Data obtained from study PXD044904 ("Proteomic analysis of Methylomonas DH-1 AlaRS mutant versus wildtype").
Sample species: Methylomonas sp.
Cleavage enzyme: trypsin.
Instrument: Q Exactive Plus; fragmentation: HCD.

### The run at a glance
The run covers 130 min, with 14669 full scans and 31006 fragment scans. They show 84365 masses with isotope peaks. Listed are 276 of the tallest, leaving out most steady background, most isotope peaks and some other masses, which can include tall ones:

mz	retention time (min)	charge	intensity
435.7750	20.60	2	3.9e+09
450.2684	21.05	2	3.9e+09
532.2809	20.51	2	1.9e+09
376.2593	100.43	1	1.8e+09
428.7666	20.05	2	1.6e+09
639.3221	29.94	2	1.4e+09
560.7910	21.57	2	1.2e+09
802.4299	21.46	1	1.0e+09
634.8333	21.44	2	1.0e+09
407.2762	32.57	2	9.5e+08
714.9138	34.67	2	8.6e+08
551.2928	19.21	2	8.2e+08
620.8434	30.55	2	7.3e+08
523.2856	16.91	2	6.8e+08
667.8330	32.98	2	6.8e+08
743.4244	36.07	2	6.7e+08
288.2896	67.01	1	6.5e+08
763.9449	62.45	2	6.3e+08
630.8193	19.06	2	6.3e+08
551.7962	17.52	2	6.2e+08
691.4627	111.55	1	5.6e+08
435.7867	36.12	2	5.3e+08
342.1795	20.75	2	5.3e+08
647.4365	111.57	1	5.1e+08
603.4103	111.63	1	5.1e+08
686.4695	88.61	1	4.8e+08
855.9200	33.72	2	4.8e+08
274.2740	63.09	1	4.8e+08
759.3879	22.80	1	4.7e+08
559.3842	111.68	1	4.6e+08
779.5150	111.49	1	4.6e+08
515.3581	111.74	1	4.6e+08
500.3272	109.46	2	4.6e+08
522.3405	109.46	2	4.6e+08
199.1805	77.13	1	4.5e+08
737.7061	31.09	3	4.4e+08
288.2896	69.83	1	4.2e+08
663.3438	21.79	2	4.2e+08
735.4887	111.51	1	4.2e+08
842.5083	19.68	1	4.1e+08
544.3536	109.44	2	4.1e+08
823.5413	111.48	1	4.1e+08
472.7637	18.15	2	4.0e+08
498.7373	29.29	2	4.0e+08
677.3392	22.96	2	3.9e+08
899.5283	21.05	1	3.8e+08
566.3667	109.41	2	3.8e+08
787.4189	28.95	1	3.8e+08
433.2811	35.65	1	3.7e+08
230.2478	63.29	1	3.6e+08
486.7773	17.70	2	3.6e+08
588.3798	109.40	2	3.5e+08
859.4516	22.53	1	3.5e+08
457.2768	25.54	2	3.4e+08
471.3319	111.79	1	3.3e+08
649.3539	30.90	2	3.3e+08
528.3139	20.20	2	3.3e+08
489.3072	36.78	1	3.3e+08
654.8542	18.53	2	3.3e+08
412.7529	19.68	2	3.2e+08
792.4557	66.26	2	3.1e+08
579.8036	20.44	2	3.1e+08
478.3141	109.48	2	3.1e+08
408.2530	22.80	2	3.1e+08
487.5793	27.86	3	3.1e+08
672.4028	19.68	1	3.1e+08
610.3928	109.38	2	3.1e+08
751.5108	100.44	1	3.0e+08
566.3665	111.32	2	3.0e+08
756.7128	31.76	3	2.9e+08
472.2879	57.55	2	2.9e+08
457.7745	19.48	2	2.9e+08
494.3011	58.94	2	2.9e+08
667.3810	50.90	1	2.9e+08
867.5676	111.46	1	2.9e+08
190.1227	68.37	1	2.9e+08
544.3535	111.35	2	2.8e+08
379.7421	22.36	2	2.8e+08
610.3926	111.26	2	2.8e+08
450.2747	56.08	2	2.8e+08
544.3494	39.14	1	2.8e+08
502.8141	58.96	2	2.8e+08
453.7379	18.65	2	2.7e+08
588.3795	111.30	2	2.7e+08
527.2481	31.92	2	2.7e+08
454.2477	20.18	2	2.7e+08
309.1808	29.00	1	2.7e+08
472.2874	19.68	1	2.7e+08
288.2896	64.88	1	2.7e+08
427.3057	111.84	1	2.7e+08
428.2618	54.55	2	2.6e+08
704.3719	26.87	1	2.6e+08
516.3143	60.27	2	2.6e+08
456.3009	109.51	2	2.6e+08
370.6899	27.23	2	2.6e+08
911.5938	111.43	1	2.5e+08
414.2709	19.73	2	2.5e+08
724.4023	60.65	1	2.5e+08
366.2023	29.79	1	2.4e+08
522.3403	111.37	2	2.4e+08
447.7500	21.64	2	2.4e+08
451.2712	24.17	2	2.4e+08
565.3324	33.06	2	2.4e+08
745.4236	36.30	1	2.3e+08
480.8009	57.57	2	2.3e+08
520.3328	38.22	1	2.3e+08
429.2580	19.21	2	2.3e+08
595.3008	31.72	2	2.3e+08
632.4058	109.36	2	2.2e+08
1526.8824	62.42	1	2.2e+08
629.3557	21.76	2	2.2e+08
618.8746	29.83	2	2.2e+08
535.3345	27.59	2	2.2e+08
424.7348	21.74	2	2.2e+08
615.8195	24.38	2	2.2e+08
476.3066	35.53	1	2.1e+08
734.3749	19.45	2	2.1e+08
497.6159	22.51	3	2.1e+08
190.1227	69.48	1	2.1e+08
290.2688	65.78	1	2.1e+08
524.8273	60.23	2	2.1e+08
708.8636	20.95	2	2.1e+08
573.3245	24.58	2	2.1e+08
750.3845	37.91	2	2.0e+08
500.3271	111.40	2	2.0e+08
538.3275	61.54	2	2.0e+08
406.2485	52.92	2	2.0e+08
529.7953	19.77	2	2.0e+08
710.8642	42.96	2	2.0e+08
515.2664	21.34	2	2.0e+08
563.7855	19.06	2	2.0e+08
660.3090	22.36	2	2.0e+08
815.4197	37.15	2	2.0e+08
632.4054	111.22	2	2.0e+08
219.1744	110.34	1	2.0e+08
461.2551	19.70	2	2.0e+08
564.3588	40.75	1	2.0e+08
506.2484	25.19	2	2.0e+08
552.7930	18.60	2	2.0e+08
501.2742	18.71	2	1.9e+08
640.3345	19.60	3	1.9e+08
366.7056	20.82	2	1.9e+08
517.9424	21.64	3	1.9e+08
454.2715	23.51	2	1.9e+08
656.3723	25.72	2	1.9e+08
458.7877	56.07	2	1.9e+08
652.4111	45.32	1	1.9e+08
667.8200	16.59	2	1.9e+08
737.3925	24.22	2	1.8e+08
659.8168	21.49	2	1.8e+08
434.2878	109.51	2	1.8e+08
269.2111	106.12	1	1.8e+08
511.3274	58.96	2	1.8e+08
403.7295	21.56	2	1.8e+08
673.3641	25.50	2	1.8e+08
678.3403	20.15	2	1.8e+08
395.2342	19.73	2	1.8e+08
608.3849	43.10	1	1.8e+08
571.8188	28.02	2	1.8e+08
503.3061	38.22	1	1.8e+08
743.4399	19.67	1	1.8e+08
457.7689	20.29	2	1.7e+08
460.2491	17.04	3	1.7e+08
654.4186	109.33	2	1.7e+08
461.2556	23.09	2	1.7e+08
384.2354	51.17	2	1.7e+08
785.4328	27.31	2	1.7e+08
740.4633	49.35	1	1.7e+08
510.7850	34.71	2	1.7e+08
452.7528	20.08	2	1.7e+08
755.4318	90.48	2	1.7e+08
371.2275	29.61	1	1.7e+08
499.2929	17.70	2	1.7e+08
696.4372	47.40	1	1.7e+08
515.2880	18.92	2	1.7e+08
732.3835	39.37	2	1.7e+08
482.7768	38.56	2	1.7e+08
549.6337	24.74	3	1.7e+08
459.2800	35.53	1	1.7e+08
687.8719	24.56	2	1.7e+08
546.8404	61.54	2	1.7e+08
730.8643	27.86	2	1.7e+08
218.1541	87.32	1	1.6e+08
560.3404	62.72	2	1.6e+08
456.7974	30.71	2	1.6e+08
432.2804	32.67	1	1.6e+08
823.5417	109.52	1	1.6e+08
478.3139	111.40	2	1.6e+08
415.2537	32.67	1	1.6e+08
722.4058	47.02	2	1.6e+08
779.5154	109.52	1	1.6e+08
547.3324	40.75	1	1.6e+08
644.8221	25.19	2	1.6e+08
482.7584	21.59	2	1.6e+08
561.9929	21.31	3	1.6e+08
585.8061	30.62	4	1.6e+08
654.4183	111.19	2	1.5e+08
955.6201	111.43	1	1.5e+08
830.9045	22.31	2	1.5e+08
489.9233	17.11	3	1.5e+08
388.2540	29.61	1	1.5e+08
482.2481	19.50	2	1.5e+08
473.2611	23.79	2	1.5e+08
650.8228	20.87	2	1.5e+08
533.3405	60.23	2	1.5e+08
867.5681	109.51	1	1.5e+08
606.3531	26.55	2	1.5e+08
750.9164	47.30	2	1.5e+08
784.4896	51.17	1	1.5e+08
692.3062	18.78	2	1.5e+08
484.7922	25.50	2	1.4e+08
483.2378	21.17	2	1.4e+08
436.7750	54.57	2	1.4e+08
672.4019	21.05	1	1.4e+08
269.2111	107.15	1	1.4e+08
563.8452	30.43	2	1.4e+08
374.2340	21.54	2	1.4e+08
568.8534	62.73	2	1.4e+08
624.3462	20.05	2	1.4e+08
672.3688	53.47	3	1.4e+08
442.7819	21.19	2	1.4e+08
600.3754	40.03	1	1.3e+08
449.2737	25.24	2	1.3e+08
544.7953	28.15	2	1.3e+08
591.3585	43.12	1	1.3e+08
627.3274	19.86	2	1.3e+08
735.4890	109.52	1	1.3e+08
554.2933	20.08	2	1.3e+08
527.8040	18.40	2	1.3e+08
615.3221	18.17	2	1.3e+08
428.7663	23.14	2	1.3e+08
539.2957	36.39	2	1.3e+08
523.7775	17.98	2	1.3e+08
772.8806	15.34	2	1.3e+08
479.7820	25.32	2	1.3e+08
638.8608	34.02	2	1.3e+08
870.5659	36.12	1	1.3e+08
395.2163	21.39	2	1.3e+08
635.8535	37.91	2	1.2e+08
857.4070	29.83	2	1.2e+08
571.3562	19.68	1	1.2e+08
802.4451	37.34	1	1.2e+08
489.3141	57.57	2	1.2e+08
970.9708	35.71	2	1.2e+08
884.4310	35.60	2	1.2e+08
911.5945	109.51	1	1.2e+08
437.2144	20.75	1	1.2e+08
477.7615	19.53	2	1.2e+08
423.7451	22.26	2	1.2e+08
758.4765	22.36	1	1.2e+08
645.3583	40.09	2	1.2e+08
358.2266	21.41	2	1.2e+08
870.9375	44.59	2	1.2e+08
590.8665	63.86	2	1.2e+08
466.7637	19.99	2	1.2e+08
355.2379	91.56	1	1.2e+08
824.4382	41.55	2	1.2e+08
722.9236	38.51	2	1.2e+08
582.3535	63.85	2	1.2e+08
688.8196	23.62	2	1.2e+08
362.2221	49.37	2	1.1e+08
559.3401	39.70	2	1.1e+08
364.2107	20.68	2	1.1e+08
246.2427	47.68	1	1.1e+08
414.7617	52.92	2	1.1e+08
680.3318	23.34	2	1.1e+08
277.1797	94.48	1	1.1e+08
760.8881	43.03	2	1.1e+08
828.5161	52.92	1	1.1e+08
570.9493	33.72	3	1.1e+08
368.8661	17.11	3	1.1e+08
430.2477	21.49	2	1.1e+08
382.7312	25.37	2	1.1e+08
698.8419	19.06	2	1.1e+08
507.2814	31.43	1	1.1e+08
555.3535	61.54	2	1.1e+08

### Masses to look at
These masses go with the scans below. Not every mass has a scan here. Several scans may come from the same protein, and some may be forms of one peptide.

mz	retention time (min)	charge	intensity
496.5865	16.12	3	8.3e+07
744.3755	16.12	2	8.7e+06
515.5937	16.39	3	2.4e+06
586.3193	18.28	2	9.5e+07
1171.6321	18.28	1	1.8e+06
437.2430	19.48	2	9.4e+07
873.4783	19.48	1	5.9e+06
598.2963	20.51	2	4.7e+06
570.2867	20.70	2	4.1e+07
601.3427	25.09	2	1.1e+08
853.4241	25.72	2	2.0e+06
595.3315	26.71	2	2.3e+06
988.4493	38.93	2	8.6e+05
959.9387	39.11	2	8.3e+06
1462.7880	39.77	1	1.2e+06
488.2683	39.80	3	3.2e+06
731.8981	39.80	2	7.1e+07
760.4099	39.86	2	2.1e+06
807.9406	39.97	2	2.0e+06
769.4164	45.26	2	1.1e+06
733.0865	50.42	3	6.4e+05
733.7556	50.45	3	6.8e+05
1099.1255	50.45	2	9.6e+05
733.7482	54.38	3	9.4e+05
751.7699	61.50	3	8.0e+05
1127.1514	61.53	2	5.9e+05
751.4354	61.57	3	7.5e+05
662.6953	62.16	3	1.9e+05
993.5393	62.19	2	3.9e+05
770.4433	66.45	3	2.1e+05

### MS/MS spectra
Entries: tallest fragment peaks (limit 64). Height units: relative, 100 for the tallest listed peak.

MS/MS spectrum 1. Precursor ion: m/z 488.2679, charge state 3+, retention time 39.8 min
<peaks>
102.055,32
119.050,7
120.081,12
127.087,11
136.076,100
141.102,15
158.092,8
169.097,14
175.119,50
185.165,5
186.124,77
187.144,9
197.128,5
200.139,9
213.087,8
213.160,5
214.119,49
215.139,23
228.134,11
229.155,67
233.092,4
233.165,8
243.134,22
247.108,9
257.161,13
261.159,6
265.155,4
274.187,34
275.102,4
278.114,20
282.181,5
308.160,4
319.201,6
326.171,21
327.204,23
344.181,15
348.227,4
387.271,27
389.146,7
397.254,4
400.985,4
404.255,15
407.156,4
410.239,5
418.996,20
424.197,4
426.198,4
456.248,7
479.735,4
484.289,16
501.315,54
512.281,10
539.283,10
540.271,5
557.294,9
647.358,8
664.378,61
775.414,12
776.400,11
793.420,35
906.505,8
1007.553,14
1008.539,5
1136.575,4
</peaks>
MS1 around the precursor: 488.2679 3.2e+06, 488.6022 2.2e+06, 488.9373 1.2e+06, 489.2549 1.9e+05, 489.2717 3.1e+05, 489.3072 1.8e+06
Leading candidate: NVIETLEYNIVR [0.99]
Annotated peaks:
m/z 102.055: E immonium
m/z 136.076: Y immonium
m/z 158.092: y1-NH3
m/z 175.119: y1
m/z 185.165: int(VI-CO)
m/z 186.124: a2
m/z 187.144: int(TL-CO)
m/z 197.128: int(TL-H2O)
m/z 200.139: int(NI-CO)
m/z 213.160: int(VI)
m/z 214.119: b2
m/z 215.139: int(TL)
m/z 228.134: int(NI)
m/z 243.134: int(IE)
m/z 257.161: y2-NH3
m/z 274.187: y2
m/z 278.114: int(YN)
m/z 326.171: int(IET-H2O)
m/z 327.204: b3
m/z 344.181: int(IET)
m/z 387.271: y3
m/z 389.146: int(EYN-H2O)
m/z 407.156: int(EYN)
m/z 456.248: b4
m/z 484.289: y4-NH3
m/z 501.315: y4
m/z 539.283: b5-H2O
m/z 540.271: b5-NH3
m/z 557.294: b5
m/z 664.378: y5
m/z 775.414: y6-H2O
m/z 776.400: y6-NH3
m/z 793.420: y6
m/z 906.505: y7
m/z 1007.553: y8

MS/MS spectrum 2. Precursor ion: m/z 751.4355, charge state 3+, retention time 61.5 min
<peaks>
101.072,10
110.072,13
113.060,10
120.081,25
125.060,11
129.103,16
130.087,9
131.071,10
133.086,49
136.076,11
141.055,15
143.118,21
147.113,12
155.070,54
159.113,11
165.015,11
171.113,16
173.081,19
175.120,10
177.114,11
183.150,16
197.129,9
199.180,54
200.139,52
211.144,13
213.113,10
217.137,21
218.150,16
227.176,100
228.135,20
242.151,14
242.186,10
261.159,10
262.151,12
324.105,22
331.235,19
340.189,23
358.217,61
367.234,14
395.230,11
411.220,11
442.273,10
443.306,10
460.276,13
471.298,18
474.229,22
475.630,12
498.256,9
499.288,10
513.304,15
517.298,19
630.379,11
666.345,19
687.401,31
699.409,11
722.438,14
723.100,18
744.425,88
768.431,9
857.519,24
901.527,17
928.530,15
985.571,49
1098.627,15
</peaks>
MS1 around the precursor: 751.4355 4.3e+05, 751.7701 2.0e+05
Leading candidate: LIMIPLEASSVIGALGGIGELAK [0.80]; or LILMPLEASSVIGALGGIGELAK [0.20]
More than one sequence is compatible with the scan.
Annotated peaks, taking the likeliest candidate:
m/z 129.103: y1-H2O
m/z 130.087: y1-NH3
m/z 143.118: int(IG-CO)
m/z 147.113: y1
m/z 171.113: int(IG)
m/z 183.150: int(IP-CO)
m/z 199.180: a2
m/z 200.139: y2-H2O
m/z 211.144: int(IP)
m/z 218.150: y2
m/z 227.176: b2
m/z 228.135: int(LGG)
m/z 242.151: int(IGA)
m/z 331.235: y3
m/z 340.189: int(PLE)
m/z 358.217: b3
m/z 442.273: y4-H2O
m/z 443.306: a4
m/z 460.276: y4
m/z 471.298: b4
m/z 498.256: int(PLEAS)
m/z 499.288: y5-H2O
m/z 517.298: y5
m/z 630.379: y6
m/z 687.401: y7
m/z 744.425: y8
m/z 857.519: y9
m/z 985.571: y11

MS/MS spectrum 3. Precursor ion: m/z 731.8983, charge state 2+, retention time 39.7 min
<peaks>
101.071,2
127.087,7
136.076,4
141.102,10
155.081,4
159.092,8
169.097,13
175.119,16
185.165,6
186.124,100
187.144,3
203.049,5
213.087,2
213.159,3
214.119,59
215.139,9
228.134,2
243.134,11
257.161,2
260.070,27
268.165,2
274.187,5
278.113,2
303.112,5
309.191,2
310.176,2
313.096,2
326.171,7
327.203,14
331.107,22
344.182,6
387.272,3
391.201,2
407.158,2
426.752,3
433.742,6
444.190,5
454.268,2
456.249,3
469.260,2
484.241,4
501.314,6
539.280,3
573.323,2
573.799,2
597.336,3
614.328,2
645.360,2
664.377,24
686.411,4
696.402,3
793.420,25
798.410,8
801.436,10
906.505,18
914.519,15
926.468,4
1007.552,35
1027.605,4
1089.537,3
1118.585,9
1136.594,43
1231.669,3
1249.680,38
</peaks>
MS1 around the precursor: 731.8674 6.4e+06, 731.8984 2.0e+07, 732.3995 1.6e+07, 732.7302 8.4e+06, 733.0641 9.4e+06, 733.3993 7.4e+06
Same neutral mass as scan 1, at another charge and at about the same time. Recurring here: that scan's y1, y2, y3, y4, y5, y6, y7 and y8.
Leading candidate: NVIETLEYNIVR [0.99]
Annotated peaks:
m/z 136.076: Y immonium
m/z 175.119: y1
m/z 185.165: int(VI-CO)
m/z 186.124: a2
m/z 187.144: int(TL-CO)
m/z 213.159: int(VI)
m/z 214.119: b2
m/z 215.139: int(TL)
m/z 228.134: int(NI)
m/z 243.134: int(IE)
m/z 257.161: y2-NH3
m/z 274.187: y2
m/z 278.113: int(YN)
m/z 309.191: b3-H2O
m/z 310.176: b3-NH3
m/z 326.171: int(IET-H2O)
m/z 327.203: b3
m/z 344.182: int(IET)
m/z 387.272: y3
m/z 391.201: int(YNI)
m/z 407.158: int(EYN)
m/z 456.249: b4
m/z 501.314: y4
m/z 539.280: b5-H2O
m/z 664.377: y5
m/z 793.420: y6
m/z 906.505: y7
m/z 1007.552: y8
m/z 1118.585: y9-H2O
m/z 1136.594: y9
m/z 1231.669: y10-H2O
m/z 1249.680: y10

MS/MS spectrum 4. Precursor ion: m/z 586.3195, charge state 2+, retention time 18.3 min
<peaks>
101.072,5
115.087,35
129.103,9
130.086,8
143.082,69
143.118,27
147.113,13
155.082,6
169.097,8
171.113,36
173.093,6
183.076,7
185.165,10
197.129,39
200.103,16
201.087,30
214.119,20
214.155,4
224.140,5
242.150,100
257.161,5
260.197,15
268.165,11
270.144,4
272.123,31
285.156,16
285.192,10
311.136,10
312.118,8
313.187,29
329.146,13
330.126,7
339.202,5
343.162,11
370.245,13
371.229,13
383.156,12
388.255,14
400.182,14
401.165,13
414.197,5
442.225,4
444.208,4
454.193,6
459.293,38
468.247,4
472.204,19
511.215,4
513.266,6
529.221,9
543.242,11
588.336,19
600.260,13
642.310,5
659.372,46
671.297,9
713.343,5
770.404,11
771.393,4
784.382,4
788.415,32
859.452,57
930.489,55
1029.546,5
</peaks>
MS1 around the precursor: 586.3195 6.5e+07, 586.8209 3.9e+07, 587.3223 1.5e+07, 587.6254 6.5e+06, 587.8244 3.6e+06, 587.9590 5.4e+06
Leading candidate: AAVAAEAEAQIK [0.99]
Annotated peaks:
m/z 101.072: Q immonium
m/z 115.087: a2
m/z 129.103: y1-H2O
m/z 130.086: y1-NH3
m/z 143.082: b2
m/z 143.118: int(AV-CO)
m/z 147.113: y1
m/z 171.113: int(AV)
m/z 173.093: int(AE-CO)
m/z 183.076: int(AE-H2O)
m/z 200.103: int(AQ)
m/z 201.087: int(AE)
m/z 214.155: a3
m/z 224.140: b3-H2O
m/z 242.150: b3
m/z 260.197: y2
m/z 272.123: int(AAE)
m/z 285.192: a4
m/z 311.136: int(EAQ-H2O)
m/z 313.187: b4
m/z 329.146: int(EAQ)
m/z 343.162: int(AAEA)
m/z 370.245: y3-H2O
m/z 371.229: y3-NH3
m/z 388.255: y3
m/z 400.182: int(AEAQ)
m/z 401.165: int(AEAE)
m/z 459.293: y4
m/z 513.266: b6
m/z 588.336: y5
m/z 659.372: y6
m/z 713.343: b8
m/z 770.404: y7-H2O
m/z 771.393: y7-NH3
m/z 784.382: b9
m/z 788.415: y7
m/z 859.452: y8
m/z 930.489: y9

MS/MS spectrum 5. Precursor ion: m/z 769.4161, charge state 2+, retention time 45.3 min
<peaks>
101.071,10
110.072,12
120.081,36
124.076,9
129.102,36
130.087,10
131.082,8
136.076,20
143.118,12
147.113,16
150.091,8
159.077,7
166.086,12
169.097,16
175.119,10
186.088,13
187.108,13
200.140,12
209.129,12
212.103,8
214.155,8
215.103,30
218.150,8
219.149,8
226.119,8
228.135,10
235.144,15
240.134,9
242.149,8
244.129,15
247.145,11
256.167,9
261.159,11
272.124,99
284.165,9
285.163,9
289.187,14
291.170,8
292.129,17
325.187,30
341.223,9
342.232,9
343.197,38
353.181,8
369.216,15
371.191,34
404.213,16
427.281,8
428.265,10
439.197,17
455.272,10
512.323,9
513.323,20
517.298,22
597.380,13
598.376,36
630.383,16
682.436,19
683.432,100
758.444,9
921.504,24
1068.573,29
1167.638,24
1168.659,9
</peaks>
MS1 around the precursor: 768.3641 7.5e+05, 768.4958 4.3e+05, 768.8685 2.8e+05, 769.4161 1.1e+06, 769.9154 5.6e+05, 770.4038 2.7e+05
Leading candidate: VDGVVFYQILDAAK [0.99]
Annotated peaks:
m/z 101.071: Q immonium
m/z 120.081: F immonium
m/z 129.102: y1-H2O
m/z 130.087: y1-NH3
m/z 136.076: Y immonium
m/z 147.113: y1
m/z 187.108: a2
m/z 200.140: y2-H2O
m/z 215.103: b2
m/z 218.150: y2
m/z 244.129: a3
m/z 256.167: int(GVV)
m/z 272.124: b3
m/z 289.187: y3
m/z 343.197: a4
m/z 353.181: b4-H2O
m/z 371.191: b4
m/z 404.213: y4
m/z 439.197: int(FYQ)
m/z 517.298: y5
m/z 630.383: y6
m/z 758.444: y7
m/z 921.504: y8
m/z 1068.573: y9
m/z 1167.638: y10

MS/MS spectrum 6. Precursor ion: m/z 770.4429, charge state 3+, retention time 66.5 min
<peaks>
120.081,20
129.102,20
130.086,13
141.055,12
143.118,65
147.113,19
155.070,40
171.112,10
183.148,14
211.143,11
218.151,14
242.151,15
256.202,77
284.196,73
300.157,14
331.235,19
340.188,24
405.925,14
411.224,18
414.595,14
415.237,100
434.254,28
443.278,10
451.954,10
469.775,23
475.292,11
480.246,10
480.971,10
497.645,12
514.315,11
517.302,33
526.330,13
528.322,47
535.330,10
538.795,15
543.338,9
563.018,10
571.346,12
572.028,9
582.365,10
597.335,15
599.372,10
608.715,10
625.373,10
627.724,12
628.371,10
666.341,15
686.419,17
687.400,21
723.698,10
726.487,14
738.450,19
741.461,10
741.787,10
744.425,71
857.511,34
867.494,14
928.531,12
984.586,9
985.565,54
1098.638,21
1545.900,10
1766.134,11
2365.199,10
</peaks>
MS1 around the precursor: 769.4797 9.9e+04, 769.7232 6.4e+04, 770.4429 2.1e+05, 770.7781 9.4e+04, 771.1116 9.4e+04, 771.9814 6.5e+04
Leading candidate: (+57.02)-LIMIPLEASSVIGALGGIGELAK [0.90]
Annotated peaks:
m/z 129.102: y1-H2O
m/z 130.086: y1-NH3
m/z 143.118: a1
m/z 147.113: y1
m/z 171.112: b1
m/z 183.148: int(IP-CO)
m/z 211.143: int(IP)
m/z 218.151: y2
m/z 242.151: int(IGA)
m/z 256.202: a2
m/z 284.196: b2
m/z 300.157: int(IGE)
m/z 331.235: y3
m/z 340.188: int(PLE)
m/z 411.224: int(PLEA)
m/z 415.237: b3
m/z 517.302: y5
m/z 528.322: b4
m/z 599.372: y13^2+
m/z 625.373: b5
m/z 687.400: y7
m/z 738.450: b6
m/z 744.425: y8
m/z 857.511: y9
m/z 867.494: b7
m/z 928.531: y10
m/z 985.565: y11
m/z 1098.638: y12

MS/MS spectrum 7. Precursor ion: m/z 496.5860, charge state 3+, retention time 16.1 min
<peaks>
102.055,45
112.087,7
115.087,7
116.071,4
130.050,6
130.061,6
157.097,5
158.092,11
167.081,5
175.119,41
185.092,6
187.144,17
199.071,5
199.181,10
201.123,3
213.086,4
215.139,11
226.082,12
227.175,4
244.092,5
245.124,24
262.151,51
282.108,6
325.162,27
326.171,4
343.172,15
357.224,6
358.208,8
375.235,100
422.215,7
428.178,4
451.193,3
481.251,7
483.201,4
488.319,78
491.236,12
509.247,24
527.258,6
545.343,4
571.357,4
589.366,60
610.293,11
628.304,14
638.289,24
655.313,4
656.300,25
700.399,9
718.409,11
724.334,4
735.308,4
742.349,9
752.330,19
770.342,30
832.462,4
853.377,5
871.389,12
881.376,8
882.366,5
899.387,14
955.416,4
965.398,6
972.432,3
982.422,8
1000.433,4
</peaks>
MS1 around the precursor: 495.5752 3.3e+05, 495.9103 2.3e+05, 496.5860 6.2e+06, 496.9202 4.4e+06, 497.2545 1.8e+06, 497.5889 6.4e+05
Leading candidate: EGRPSENETLISR [0.99]
Annotated peaks:
m/z 102.055: a1
m/z 112.087: R-NH3 immonium
m/z 157.097: int(PS-CO)
m/z 158.092: y1-NH3
m/z 167.081: int(PS-H2O)
m/z 175.119: y1
m/z 185.092: int(PS)
m/z 187.144: int(TL-CO)
m/z 199.181: int(LI-CO)
m/z 201.123: int(IS)
m/z 215.139: int(TL)
m/z 226.082: int(EN-H2O)
m/z 227.175: int(LI)
m/z 244.092: int(EN)
m/z 245.124: y2-NH3
m/z 262.151: y2
m/z 325.162: b3-H2O
m/z 343.172: b3
m/z 357.224: y3-H2O
m/z 358.208: y3-NH3
m/z 375.235: y3
m/z 422.215: b4-H2O
m/z 428.178: int(PSEN)
m/z 481.251: y8^2+
m/z 488.319: y4
m/z 509.247: b5-H2O
m/z 527.258: b5
m/z 571.357: y5-H2O
m/z 589.366: y5
m/z 628.304: a6
m/z 638.289: b6-H2O
m/z 656.300: b6
m/z 700.399: y6-H2O
m/z 718.409: y6
m/z 742.349: a7
m/z 752.330: b7-H2O
m/z 770.342: b7
m/z 871.389: a8
m/z 881.376: b8-H2O
m/z 882.366: b8-NH3
m/z 899.387: b8
m/z 972.432: a9
m/z 982.422: b9-H2O
m/z 1000.433: b9

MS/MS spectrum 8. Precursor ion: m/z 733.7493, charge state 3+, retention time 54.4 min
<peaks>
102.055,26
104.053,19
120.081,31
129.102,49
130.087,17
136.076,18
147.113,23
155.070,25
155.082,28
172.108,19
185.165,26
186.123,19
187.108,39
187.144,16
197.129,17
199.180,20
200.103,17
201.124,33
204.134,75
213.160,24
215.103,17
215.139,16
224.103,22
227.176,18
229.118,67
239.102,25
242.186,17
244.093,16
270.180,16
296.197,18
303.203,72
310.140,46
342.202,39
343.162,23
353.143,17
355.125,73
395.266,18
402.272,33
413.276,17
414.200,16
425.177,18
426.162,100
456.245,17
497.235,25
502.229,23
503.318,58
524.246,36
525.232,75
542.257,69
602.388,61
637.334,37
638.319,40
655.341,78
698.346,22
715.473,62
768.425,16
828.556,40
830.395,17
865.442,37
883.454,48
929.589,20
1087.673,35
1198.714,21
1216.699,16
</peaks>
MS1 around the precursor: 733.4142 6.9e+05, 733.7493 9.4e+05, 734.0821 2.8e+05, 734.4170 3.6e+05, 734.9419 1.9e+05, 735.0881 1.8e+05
Leading candidate: QAN(+0.98)GAVIIDVEGTTLLVTVVGK via the M+1 peak [0.90]
Annotated peaks:
m/z 102.055: E immonium
m/z 129.102: y1-H2O
m/z 130.087: y1-NH3
m/z 147.113: y1
m/z 172.108: a2
m/z 185.165: int(VI-CO)
m/z 186.123: y2-H2O
m/z 187.108: y2-NH3
m/z 187.144: int(TL-CO)
m/z 197.129: int(TL-H2O)
m/z 199.180: int(II-CO)
m/z 200.103: b2
m/z 201.124: int(VT)
m/z 204.134: y2
m/z 213.160: int(VI)
m/z 215.103: int(DV)
m/z 215.139: int(TL)
m/z 227.176: int(II)
m/z 229.118: int(ID)
m/z 244.093: int(AN(+0.98)G)
m/z 303.203: y3
m/z 342.202: int(IID)
m/z 343.162: int(N(+0.98)GAV)
m/z 355.125: b4-NH3
m/z 402.272: y4
m/z 413.276: int(LVTV)
m/z 425.177: b5-H2O
m/z 426.162: b5-NH3
m/z 503.318: y5
m/z 524.246: b6-H2O
m/z 525.232: b6-NH3
m/z 542.257: b6
m/z 602.388: y6
m/z 637.334: b7-H2O
m/z 638.319: b7-NH3
m/z 655.341: b7
m/z 715.473: y7
m/z 768.425: b8
m/z 828.556: y8
m/z 865.442: b9-H2O
m/z 883.454: b9
m/z 1087.673: y11
m/z 1198.714: y12-H2O

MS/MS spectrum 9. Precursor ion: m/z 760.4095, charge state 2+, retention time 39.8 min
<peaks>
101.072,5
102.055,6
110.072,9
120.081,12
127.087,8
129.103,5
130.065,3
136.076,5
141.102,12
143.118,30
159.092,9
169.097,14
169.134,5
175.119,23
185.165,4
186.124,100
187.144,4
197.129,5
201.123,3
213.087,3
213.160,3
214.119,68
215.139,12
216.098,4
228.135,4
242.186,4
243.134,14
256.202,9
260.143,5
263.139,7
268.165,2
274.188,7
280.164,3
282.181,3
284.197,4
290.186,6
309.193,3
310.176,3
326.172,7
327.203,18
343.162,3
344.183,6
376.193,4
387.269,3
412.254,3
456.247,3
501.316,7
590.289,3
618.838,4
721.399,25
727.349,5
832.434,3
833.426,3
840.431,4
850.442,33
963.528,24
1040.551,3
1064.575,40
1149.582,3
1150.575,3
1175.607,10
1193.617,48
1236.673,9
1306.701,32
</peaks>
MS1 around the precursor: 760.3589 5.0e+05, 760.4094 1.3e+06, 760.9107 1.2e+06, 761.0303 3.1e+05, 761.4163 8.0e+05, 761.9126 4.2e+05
Leading candidate: unassigned

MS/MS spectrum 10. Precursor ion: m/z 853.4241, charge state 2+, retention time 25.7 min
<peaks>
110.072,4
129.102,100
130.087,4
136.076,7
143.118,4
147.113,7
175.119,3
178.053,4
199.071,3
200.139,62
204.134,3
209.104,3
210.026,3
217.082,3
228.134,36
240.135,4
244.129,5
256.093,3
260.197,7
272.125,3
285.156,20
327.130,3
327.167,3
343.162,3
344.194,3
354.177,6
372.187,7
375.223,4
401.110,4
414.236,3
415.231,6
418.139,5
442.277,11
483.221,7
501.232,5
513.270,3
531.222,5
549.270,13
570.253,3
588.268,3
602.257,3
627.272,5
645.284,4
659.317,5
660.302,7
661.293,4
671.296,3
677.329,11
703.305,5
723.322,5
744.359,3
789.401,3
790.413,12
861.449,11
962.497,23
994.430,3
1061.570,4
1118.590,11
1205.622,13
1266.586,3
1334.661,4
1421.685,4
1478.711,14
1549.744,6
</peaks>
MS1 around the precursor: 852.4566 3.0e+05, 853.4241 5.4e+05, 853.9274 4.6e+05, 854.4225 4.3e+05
Leading candidate: (+57.02)-VAGSENGVTALQM(+15.99)DIK [0.90]
Annotated peaks:
m/z 129.102: a1
m/z 130.087: y1-NH3
m/z 147.113: y1
m/z 199.071: int(SE-H2O)
m/z 200.139: a2
m/z 217.082: int(SE)
m/z 228.134: b2
m/z 260.197: y2
m/z 285.156: b3
m/z 344.194: a4
m/z 354.177: b4-H2O
m/z 372.187: b4
m/z 375.223: y3
m/z 414.236: int(TALQ)
m/z 483.221: b5-H2O
m/z 501.232: b5
m/z 659.317: y12-NH3^2+
m/z 1205.622: y11
m/z 1334.661: y12
m/z 1421.685: y13
m/z 1478.711: y14
m/z 1549.744: y15

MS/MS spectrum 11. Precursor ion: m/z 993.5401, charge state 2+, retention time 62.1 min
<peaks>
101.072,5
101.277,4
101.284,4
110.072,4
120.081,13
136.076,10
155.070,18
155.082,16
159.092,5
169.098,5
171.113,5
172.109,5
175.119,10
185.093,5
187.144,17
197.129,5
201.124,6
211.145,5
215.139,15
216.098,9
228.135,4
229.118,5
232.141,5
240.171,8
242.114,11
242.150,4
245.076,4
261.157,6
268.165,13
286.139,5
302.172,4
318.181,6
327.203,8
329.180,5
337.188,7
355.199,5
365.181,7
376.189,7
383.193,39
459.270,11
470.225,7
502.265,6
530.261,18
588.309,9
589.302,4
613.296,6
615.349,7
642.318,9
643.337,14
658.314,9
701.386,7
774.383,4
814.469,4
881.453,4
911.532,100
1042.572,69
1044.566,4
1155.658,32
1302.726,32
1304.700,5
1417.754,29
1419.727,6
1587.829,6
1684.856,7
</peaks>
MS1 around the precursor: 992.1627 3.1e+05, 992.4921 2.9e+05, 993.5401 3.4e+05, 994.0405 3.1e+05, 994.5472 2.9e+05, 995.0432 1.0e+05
Leading candidate: TLSPGLDFIMPIIENIGR [0.99]
Annotated peaks:
m/z 120.081: F immonium
m/z 155.082: int(PG)
m/z 171.113: int(GL)
m/z 175.119: y1
m/z 185.093: int(SP)
m/z 187.144: a2
m/z 197.129: b2-H2O
m/z 201.124: int(LS)
m/z 211.145: int(PI)
m/z 215.139: b2
m/z 228.135: int(NI)
m/z 229.118: int(LD)
m/z 232.141: y2
m/z 242.114: int(SPG)
m/z 268.165: int(PGL)
m/z 286.139: int(GLD)
m/z 302.172: b3
m/z 355.199: int(LSPG)
m/z 376.189: int(LDF)
m/z 383.193: int(PGLD)
m/z 459.270: y4
m/z 530.261: int(PGLDF)
m/z 588.309: y5
m/z 911.532: y8
m/z 1042.572: y9
m/z 1155.658: y10
m/z 1302.726: y11
m/z 1417.754: y12

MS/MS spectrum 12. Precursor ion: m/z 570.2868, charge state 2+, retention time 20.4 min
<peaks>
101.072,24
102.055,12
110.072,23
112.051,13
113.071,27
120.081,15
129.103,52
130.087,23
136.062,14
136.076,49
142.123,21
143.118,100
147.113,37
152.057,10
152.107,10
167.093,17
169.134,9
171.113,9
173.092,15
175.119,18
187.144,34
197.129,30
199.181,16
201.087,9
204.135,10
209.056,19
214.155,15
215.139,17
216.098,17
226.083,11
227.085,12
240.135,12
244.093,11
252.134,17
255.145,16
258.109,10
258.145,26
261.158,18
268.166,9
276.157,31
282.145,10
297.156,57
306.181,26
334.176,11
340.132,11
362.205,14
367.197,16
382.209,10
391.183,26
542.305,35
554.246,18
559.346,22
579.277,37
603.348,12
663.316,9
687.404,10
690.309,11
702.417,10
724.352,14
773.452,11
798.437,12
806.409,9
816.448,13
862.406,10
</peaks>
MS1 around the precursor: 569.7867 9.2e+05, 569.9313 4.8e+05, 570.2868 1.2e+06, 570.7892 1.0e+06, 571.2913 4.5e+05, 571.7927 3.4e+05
Leading candidate: LTAEGLYDEK via the M+1 peak [0.99]
Annotated peaks:
m/z 102.055: E immonium
m/z 129.103: y1-H2O
m/z 130.087: y1-NH3
m/z 136.076: Y immonium
m/z 147.113: y1
m/z 187.144: a2
m/z 197.129: b2-H2O
m/z 215.139: b2
m/z 258.109: int(AEG)
m/z 258.145: y2-H2O
m/z 268.166: b3-H2O
m/z 276.157: y2
m/z 334.176: int(GLY)
m/z 391.183: y3
m/z 554.246: y4
m/z 724.352: y6

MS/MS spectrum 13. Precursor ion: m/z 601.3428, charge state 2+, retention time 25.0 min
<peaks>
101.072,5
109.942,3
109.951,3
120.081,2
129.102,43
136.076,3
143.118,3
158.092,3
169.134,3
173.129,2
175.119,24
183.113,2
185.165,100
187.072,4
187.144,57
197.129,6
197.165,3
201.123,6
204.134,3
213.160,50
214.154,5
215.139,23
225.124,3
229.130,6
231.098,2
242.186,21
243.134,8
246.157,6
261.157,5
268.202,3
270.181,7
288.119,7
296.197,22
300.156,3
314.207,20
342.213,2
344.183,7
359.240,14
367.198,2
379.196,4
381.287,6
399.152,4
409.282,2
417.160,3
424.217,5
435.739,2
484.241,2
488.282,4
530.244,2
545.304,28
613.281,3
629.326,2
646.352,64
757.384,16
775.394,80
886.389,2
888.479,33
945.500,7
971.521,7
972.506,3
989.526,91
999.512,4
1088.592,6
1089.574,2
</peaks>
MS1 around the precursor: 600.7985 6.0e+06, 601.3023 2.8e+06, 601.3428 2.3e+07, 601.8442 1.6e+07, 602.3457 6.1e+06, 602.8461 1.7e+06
Leading candidate: LVTLETGEIAR [0.99]
Annotated peaks:
m/z 158.092: y1-NH3
m/z 173.129: int(VT-CO)
m/z 175.119: y1
m/z 183.113: int(VT-H2O)
m/z 185.165: a2
m/z 187.072: int(GE)
m/z 187.144: int(TL-CO)
m/z 197.129: int(TL-H2O)
m/z 201.123: int(VT)
m/z 213.160: b2
m/z 215.139: int(TL)
m/z 225.124: int(LE-H2O)
m/z 229.130: y2-NH3
m/z 231.098: int(ET)
m/z 243.134: int(LE)
m/z 246.157: y2
m/z 288.119: int(ETG)
m/z 296.197: b3-H2O
m/z 300.156: int(GEI)
m/z 314.207: b3
m/z 342.213: y3-NH3
m/z 344.183: int(TLE)
m/z 359.240: y3
m/z 379.196: y7-H2O^2+
m/z 409.282: b4-H2O
m/z 417.160: int(ETGE)
m/z 435.739: y8-H2O^2+
m/z 488.282: y4
m/z 545.304: y5
m/z 629.326: y6-NH3
m/z 646.352: y6
m/z 757.384: y7-H2O
m/z 775.394: y7
m/z 888.479: y8
m/z 971.521: y9-H2O
m/z 972.506: y9-NH3
m/z 989.526: y9
m/z 1088.592: y10

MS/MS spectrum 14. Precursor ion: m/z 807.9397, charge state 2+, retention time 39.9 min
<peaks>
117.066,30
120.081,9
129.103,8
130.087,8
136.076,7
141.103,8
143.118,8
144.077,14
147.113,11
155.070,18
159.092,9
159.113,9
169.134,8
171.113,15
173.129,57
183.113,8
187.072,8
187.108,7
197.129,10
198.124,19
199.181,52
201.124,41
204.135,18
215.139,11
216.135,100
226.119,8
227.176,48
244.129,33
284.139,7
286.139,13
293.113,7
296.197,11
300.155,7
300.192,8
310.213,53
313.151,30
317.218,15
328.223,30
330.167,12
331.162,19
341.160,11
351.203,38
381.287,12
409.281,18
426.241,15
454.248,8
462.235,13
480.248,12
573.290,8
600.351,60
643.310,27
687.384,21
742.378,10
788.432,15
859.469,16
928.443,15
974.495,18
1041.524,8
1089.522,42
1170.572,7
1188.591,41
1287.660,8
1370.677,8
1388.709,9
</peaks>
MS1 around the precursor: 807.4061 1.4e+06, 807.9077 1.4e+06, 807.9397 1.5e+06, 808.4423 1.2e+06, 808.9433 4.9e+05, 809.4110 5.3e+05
Leading candidate: LLTVVDDATSPWGIK [0.98]
Annotated peaks:
m/z 129.103: y1-H2O
m/z 130.087: y1-NH3
m/z 143.118: int(GI-CO)
m/z 147.113: y1
m/z 159.092: W immonium
m/z 171.113: int(GI)
m/z 173.129: int(TV-CO)
m/z 183.113: int(TV-H2O)
m/z 187.072: int(DA)
m/z 197.129: int(LT-H2O)
m/z 199.181: a2
m/z 201.124: int(TV)
m/z 215.139: int(LT)
m/z 227.176: b2
m/z 284.139: int(PW)
m/z 286.139: int(TSP)
m/z 300.192: y3-NH3
m/z 310.213: b3-H2O
m/z 317.218: y3
m/z 328.223: b3
m/z 341.160: int(PWG)
m/z 409.281: b4-H2O
m/z 454.248: int(PWGI)
m/z 600.351: y5
m/z 687.384: y6
m/z 788.432: y7
m/z 859.469: y8
m/z 974.495: y9
m/z 1089.522: y10
m/z 1170.572: y11-H2O
m/z 1188.591: y11
m/z 1287.660: y12
m/z 1388.709: y13

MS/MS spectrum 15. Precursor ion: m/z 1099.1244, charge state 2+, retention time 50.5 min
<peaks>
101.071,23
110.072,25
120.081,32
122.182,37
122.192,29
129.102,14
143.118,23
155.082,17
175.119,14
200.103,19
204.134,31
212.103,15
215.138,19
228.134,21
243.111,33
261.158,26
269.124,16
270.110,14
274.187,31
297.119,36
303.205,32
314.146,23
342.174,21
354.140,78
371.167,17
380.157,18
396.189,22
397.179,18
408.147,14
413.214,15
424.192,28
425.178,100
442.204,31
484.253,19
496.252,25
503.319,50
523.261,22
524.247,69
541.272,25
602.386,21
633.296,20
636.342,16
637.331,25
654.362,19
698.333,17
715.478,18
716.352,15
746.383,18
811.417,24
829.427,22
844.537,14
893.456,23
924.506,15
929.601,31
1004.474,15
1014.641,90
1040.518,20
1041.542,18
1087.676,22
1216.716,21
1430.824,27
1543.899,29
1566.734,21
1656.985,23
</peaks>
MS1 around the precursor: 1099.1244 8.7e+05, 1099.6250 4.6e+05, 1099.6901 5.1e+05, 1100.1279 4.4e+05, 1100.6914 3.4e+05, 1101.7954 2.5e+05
Leading candidate: QANGAVIIDVEGTTLLVTVVGK [0.99]
Annotated peaks:
m/z 101.071: a1
m/z 129.102: y1-H2O
m/z 200.103: b2
m/z 204.134: y2
m/z 215.138: int(TL)
m/z 228.134: int(GAV)
m/z 243.111: int(ANG)
m/z 297.119: b3-NH3
m/z 303.205: y3
m/z 314.146: b3
m/z 354.140: b4-NH3
m/z 371.167: b4
m/z 424.192: b5-H2O
m/z 425.178: b5-NH3
m/z 442.204: b5
m/z 503.319: y5
m/z 523.261: b6-H2O
m/z 524.247: b6-NH3
m/z 541.272: b6
m/z 602.386: y6
m/z 636.342: b7-H2O
m/z 637.331: b7-NH3
m/z 654.362: b7
m/z 715.478: y7
m/z 929.601: y9
m/z 1087.676: y11
m/z 1216.716: y12
m/z 1430.824: y14
m/z 1543.899: y15
m/z 1656.985: y16

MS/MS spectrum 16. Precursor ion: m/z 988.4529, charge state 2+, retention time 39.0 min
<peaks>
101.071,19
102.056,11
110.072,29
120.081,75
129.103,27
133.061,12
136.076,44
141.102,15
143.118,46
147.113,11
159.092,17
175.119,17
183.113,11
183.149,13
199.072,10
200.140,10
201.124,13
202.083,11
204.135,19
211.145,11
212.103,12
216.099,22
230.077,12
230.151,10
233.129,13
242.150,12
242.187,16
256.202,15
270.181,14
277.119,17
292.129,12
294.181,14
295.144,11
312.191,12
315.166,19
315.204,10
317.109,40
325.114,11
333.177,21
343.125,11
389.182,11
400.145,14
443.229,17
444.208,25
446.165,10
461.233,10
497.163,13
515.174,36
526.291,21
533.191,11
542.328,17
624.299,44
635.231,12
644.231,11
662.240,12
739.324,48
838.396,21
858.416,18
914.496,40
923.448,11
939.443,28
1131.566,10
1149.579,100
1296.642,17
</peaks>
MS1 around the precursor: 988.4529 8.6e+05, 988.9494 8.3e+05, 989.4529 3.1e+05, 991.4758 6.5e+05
Leading candidate: ESSGGDFFPLTVDYQE(+57.02)K [0.75]
Annotated peaks:
m/z 101.071: Q immonium
m/z 102.056: a1
m/z 120.081: F immonium
m/z 129.103: y1-H2O
m/z 136.076: Y immonium
m/z 147.113: y1
m/z 183.113: int(TV-H2O)
m/z 183.149: int(PL-CO)
m/z 199.072: b2-H2O
m/z 201.124: int(TV)
m/z 202.083: int(SGG)
m/z 211.145: int(PL)
m/z 230.077: int(GGD)
m/z 292.129: int(YQ)
m/z 294.181: int(PLT-H2O)
m/z 295.144: int(FF)
m/z 312.191: int(PLT)
m/z 315.166: y2-H2O
m/z 317.109: int(SGGD)
m/z 333.177: y2
m/z 343.125: b4-H2O
m/z 400.145: b5-H2O
m/z 443.229: y3-H2O
m/z 444.208: y3-NH3
m/z 461.233: y3
m/z 515.174: b6-H2O
m/z 526.291: int(PLTVD)
m/z 533.191: b6
m/z 624.299: y4
m/z 662.240: b7-H2O
m/z 739.324: y5
m/z 838.396: y6
m/z 939.443: y7
m/z 1131.566: y9-H2O
m/z 1149.579: y9
m/z 1296.642: y10

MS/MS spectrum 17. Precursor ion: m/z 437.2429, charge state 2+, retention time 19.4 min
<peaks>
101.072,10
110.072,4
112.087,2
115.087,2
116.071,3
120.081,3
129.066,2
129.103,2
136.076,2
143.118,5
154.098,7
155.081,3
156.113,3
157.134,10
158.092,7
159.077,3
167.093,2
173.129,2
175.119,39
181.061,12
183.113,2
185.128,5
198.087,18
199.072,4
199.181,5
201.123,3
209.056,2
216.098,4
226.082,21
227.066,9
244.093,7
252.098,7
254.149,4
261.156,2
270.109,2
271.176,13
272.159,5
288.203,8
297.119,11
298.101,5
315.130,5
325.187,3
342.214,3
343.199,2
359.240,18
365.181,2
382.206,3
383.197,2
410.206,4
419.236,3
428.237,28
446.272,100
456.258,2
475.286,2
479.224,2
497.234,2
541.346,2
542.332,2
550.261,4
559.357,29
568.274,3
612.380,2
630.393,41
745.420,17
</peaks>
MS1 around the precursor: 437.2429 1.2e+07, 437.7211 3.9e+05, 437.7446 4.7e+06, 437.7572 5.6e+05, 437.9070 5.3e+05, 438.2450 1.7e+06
Leading candidate: QDALSAIR [0.98]
Annotated peaks:
m/z 101.072: a1
m/z 112.087: R-NH3 immonium
m/z 157.134: int(AL-CO)
m/z 158.092: y1-NH3
m/z 159.077: int(SA)
m/z 173.129: int(LS-CO)
m/z 175.119: y1
m/z 183.113: int(LS-H2O)
m/z 185.128: int(AL)
m/z 201.123: int(LS)
m/z 216.098: a2
m/z 226.082: b2-H2O
m/z 227.066: b2-NH3
m/z 244.093: b2
m/z 254.149: int(ALS-H2O)
m/z 271.176: y2-NH3
m/z 272.159: int(ALS)
m/z 288.203: y2
m/z 297.119: b3-H2O
m/z 298.101: b3-NH3
m/z 315.130: b3
m/z 342.214: y3-NH3
m/z 343.199: int(ALSA)
m/z 359.240: y3
m/z 410.206: b4-H2O
m/z 428.237: precursor-H2O^2+
m/z 446.272: y4
m/z 497.234: b5-H2O
m/z 541.346: y5-H2O
m/z 542.332: y5-NH3
m/z 559.357: y5
m/z 568.274: b6-H2O
m/z 612.380: y6-H2O
m/z 630.393: y6
m/z 745.420: y7

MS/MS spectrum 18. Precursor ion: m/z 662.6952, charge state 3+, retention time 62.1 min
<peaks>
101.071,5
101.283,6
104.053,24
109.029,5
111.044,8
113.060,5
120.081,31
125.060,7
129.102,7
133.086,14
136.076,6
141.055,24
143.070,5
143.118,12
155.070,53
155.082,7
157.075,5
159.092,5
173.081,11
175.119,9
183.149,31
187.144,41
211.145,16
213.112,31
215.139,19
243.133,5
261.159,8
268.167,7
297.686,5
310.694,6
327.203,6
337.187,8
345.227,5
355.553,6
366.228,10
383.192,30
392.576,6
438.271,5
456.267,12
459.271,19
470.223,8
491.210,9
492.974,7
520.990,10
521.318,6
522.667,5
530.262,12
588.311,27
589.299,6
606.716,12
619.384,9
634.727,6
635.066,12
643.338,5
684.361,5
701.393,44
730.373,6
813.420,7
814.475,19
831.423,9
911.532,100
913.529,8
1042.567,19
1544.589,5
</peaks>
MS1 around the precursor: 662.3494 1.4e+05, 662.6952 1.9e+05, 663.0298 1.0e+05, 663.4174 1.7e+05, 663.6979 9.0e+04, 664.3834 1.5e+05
Same neutral mass as scan 11, in a different charge state and at about the same time. Recurring here: that scan's b2, y1, y4, y5, y8 and y9.
Leading candidate: TLSPGLDFIMPIIENIGR [0.99]
Annotated peaks:
m/z 104.053: M immonium
m/z 120.081: F immonium
m/z 155.082: int(PG)
m/z 175.119: y1
m/z 183.149: int(PI-CO)
m/z 187.144: a2
m/z 211.145: int(PI)
m/z 215.139: b2
m/z 243.133: int(IE)
m/z 261.159: int(FI)
m/z 268.167: int(PGL)
m/z 345.227: y3
m/z 383.192: int(PGLD)
m/z 456.267: y8^2+
m/z 459.271: y4
m/z 530.262: int(PGLDF)
m/z 588.311: y5
m/z 684.361: b7
m/z 701.393: y6
m/z 813.420: b8-H2O
m/z 814.475: y7
m/z 831.423: b8
m/z 911.532: y8
m/z 1042.567: y9

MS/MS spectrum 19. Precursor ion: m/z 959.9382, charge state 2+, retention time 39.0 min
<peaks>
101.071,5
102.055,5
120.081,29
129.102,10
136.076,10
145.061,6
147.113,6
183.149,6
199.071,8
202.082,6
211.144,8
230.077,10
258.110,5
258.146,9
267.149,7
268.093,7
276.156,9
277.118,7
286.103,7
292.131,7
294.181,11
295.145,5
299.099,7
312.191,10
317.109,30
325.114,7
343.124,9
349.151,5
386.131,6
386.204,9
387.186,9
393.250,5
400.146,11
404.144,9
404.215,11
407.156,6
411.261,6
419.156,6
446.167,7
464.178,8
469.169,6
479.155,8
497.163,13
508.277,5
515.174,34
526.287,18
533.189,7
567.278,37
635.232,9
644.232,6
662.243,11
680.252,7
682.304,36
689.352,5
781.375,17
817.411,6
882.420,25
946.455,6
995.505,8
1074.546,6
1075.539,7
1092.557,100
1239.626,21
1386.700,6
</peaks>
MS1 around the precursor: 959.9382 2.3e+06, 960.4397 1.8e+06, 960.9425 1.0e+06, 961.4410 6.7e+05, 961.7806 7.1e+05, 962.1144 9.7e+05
Leading candidate: ESSGGDFFPLTVDYQEK [0.99]
Annotated peaks:
m/z 101.071: Q immonium
m/z 102.055: a1
m/z 120.081: F immonium
m/z 129.102: y1-H2O
m/z 136.076: Y immonium
m/z 145.061: int(SG)
m/z 147.113: y1
m/z 183.149: int(PL-CO)
m/z 199.071: b2-H2O
m/z 202.082: int(SGG)
m/z 211.144: int(PL)
m/z 230.077: int(GGD)
m/z 258.110: int(QE)
m/z 258.146: y2-H2O
m/z 267.149: int(FF-CO)
m/z 276.156: y2
m/z 286.103: b3-H2O
m/z 292.131: int(YQ)
m/z 294.181: int(PLT-H2O)
m/z 295.145: int(FF)
m/z 312.191: int(PLT)
m/z 317.109: int(SGGD)
m/z 343.124: b4-H2O
m/z 386.204: y3-H2O
m/z 387.186: y3-NH3
m/z 400.146: b5-H2O
m/z 404.215: y3
m/z 407.156: int(DYQ)
m/z 411.261: int(PLTV)
m/z 515.174: b6-H2O
m/z 526.287: int(PLTVD)
m/z 533.189: b6
m/z 567.278: y4
m/z 662.243: b7-H2O
m/z 680.252: b7
m/z 682.304: y5
m/z 689.352: int(PLTVDY)
m/z 781.375: y6
m/z 882.420: y7
m/z 995.505: y8
m/z 1074.546: y9-H2O
m/z 1075.539: y9-NH3
m/z 1092.557: y9
m/z 1239.626: y10
m/z 1386.700: y11

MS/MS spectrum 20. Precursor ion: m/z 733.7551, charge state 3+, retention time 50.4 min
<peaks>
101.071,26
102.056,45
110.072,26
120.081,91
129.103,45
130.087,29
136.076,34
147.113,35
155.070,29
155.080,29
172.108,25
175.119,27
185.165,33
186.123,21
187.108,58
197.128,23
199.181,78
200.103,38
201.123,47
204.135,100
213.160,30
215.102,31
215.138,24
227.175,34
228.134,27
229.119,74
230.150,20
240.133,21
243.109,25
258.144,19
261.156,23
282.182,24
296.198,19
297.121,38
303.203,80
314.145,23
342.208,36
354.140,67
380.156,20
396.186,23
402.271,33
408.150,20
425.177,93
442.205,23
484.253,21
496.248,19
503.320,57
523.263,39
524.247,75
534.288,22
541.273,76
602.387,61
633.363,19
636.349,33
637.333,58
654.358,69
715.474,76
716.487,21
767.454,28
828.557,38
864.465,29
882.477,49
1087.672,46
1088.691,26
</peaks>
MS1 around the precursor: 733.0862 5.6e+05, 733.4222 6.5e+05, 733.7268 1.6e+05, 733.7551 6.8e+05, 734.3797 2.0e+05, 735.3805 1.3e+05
Leading candidate: QANGAVIIDVEGTTLLVTVVGK via the M+2 peak [0.99]
Annotated peaks:
m/z 101.071: a1
m/z 102.056: E immonium
m/z 129.103: y1-H2O
m/z 130.087: y1-NH3
m/z 147.113: y1
m/z 172.108: a2
m/z 185.165: int(VI-CO)
m/z 186.123: y2-H2O
m/z 187.108: y2-NH3
m/z 197.128: int(TL-H2O)
m/z 199.181: int(II-CO)
m/z 200.103: b2
m/z 201.123: int(VT)
m/z 204.135: y2
m/z 213.160: int(VI)
m/z 215.102: int(DV)
m/z 215.138: int(TL)
m/z 227.175: int(II)
m/z 228.134: int(GAV)
m/z 229.119: int(ID)
m/z 243.109: int(ANG)
m/z 297.121: b3-NH3
m/z 303.203: y3
m/z 314.145: b3
m/z 354.140: b4-NH3
m/z 402.271: y4
m/z 425.177: b5-NH3
m/z 442.205: b5
m/z 503.320: y5
m/z 523.263: b6-H2O
m/z 524.247: b6-NH3
m/z 541.273: b6
m/z 602.387: y6
m/z 636.349: b7-H2O
m/z 637.333: b7-NH3
m/z 654.358: b7
m/z 715.474: y7
m/z 828.557: y8
m/z 864.465: b9-H2O
m/z 1087.672: y11

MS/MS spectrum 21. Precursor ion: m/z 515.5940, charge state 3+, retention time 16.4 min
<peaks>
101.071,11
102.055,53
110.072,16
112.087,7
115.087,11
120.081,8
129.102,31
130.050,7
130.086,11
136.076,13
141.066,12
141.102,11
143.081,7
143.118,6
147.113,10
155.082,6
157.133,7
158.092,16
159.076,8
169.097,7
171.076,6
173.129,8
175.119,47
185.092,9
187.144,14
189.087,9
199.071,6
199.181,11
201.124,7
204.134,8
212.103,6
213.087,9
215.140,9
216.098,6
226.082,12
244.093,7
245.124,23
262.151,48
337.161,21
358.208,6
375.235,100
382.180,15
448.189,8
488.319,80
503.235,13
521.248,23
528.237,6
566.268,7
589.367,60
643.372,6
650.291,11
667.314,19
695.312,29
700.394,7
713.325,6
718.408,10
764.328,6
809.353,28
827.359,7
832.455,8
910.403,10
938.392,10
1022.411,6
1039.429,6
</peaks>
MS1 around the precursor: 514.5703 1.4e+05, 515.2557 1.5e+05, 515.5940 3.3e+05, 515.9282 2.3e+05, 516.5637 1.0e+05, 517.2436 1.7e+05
Against scan 7, this peptide measures about 57.02 Da heavier. Shared peaks include that scan's y1, y2, y3, y4, y5 and y6. Shifted by that mass: scan 7's b6 to 713.325, b7 to 827.359.
Leading candidate: (+57.02)-EGRPSENETLISR [0.65]
Annotated peaks:
m/z 102.055: E immonium
m/z 112.087: R-NH3 immonium
m/z 158.092: y1-NH3
m/z 159.076: a1
m/z 173.129: int(IS-CO)
m/z 175.119: y1
m/z 185.092: int(PS)
m/z 187.144: int(TL-CO)
m/z 201.124: int(IS)
m/z 215.140: int(TL)
m/z 216.098: a2
m/z 226.082: b2-H2O
m/z 244.093: b2
m/z 245.124: y2-NH3
m/z 262.151: y2
m/z 358.208: y3-NH3
m/z 375.235: y3
m/z 382.180: b3-H2O
m/z 488.319: y4
m/z 566.268: b5-H2O
m/z 589.367: y5
m/z 695.312: b6-H2O
m/z 700.394: y6-H2O
m/z 713.325: b6
m/z 718.408: y6
m/z 809.353: b7-H2O
m/z 827.359: b7
m/z 832.455: y7
m/z 938.392: b8-H2O

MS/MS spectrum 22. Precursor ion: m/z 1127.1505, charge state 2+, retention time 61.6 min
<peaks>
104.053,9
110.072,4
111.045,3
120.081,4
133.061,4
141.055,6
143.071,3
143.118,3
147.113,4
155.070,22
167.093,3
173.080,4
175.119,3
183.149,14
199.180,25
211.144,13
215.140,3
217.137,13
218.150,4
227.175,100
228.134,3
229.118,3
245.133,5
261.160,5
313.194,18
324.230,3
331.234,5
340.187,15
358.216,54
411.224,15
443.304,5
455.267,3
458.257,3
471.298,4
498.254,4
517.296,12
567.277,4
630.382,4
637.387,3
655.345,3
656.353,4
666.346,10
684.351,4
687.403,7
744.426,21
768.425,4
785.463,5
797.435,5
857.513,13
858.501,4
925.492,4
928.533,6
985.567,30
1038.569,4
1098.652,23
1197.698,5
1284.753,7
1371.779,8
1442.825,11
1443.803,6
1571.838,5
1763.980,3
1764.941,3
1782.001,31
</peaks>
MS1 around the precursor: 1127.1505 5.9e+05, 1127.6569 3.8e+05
Leading candidate: LIMIPLEASSVIGALGGIGELAK via the M+1 peak [0.98]
Annotated peaks:
m/z 104.053: M immonium
m/z 147.113: y1
m/z 183.149: int(IP-CO)
m/z 199.180: a2
m/z 211.144: int(IP)
m/z 217.137: int(IM-CO)
m/z 218.150: y2
m/z 227.175: b2
m/z 228.134: int(LGG)
m/z 245.133: int(IM)
m/z 324.230: int(IPL)
m/z 331.234: y3
m/z 340.187: int(PLE)
m/z 358.216: b3
m/z 411.224: int(PLEA)
m/z 443.304: a4
m/z 455.267: int(IMIP)
m/z 471.298: b4
m/z 498.254: int(PLEAS)
m/z 517.296: y5
m/z 630.382: y6
m/z 687.403: y7
m/z 744.426: y8
m/z 857.513: y9
m/z 985.567: y11
m/z 1098.652: y12
m/z 1284.753: y14
m/z 1371.779: y15
m/z 1442.825: y16
m/z 1763.980: y19-H2O
m/z 1782.001: y19

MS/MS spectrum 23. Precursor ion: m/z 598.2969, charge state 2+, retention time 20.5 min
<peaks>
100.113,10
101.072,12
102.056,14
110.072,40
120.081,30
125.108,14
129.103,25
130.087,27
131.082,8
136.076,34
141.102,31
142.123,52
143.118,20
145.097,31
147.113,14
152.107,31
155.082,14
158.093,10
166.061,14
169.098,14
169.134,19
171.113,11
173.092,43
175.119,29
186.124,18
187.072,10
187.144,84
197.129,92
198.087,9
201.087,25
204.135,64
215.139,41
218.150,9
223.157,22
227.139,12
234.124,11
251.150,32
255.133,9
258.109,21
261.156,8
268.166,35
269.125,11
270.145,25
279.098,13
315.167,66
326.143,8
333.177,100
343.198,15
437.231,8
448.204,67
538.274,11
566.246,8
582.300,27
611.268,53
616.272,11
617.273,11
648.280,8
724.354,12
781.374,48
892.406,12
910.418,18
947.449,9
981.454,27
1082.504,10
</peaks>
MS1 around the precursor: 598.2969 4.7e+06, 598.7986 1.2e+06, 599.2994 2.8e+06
Leading candidate: LTAEGLYDE(+57.02)K [0.75]
Annotated peaks:
m/z 102.056: E immonium
m/z 129.103: y1-H2O
m/z 130.087: y1-NH3
m/z 136.076: Y immonium
m/z 143.118: int(GL-CO)
m/z 145.097: int(TA-CO)
m/z 147.113: y1
m/z 155.082: int(TA-H2O)
m/z 171.113: int(GL)
m/z 173.092: int(TA)
m/z 187.072: int(EG)
m/z 187.144: a2
m/z 197.129: b2-H2O
m/z 201.087: int(AE)
m/z 215.139: b2
m/z 258.109: int(AEG)
m/z 268.166: b3-H2O
m/z 279.098: int(YD)
m/z 315.167: y2-H2O
m/z 333.177: y2
m/z 448.204: y3
m/z 611.268: y4
m/z 724.354: y5
m/z 781.374: y6
m/z 892.406: y7-H2O
m/z 910.418: y7
m/z 981.454: y8
m/z 1082.504: y9

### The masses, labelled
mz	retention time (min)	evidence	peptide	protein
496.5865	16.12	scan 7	EGRPSENETLISR	pnp
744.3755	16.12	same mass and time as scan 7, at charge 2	EGRPSENETLISR	pnp
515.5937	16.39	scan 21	(+57.02)-EGRPSENETLISR (uncertain)	pnp, if the peptide is right
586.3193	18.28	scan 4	AAVAAEAEAQIK	pnp
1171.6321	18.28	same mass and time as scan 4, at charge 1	AAVAAEAEAQIK	pnp
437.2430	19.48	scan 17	QDALSAIR	pnp
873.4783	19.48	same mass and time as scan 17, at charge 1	QDALSAIR	pnp
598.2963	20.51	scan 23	LTAEGLYDE(+57.02)K (uncertain)	pnp, if the peptide is right
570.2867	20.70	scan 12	LTAEGLYDEK via the M+1 peak	pnp
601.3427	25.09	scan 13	LVTLETGEIAR	pnp
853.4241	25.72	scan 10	(+57.02)-VAGSENGVTALQM(+15.99)DIK	a variant or close relative of pnp
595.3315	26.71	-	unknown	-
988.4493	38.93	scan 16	ESSGGDFFPLTVDYQE(+57.02)K (uncertain)	pnp, if the peptide is right
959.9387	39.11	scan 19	ESSGGDFFPLTVDYQEK	pnp
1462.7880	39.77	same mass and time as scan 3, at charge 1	NVIETLEYNIVR	pnp
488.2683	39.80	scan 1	NVIETLEYNIVR	pnp
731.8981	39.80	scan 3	NVIETLEYNIVR	pnp
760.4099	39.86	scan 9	unknown	-
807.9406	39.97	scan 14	LLTVVDDATSPWGIK	Protein QmcA (A0AA91DEQ6)
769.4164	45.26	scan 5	VDGVVFYQILDAAK	Protein QmcA (A0AA91DEQ6)
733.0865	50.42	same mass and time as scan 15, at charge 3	QANGAVIIDVEGTTLLVTVVGK	pnp
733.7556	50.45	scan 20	QANGAVIIDVEGTTLLVTVVGK via the M+2 peak	pnp
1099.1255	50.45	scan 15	QANGAVIIDVEGTTLLVTVVGK	pnp
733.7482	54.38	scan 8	QAN(+0.98)GAVIIDVEGTTLLVTVVGK via the M+1 peak	pnp
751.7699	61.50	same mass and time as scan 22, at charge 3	LIMIPLEASSVIGALGGIGELAK via the M+1 peak	Protein QmcA (A0AA91DEQ6)
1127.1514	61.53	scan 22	LIMIPLEASSVIGALGGIGELAK via the M+1 peak	Protein QmcA (A0AA91DEQ6)
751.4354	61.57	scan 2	LIMIPLEASSVIGALGGIGELAK (uncertain)	Protein QmcA (A0AA91DEQ6), if the peptide is right
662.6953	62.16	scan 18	TLSPGLDFIMPIIENIGR	Protein QmcA (A0AA91DEQ6)
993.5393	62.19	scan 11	TLSPGLDFIMPIIENIGR	Protein QmcA (A0AA91DEQ6)
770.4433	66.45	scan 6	(+57.02)-LIMIPLEASSVIGALGGIGELAK	Protein QmcA (A0AA91DEQ6)

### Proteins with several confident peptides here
- Scans 1, 3, 4, 7, 8, 10, 12, 13, 15, 17, 19 and 20: 9 peptides of Polyribonucleotide nucleotidyltransferase (pnp, A0A291IL37, Methylomonas koyamae) or of its close relatives. Scans 16, 21 and 23 may belong here too.
- Scans 5, 6, 11, 14, 18 and 22: 4 peptides of Protein QmcA (A1356_09180, A0AA91DEQ6, Methylomonas koyamae). These scans cover residues 43-60, 86-99, 142-156 and 277-299 of its 306 residues. Scan 2 may belong here too.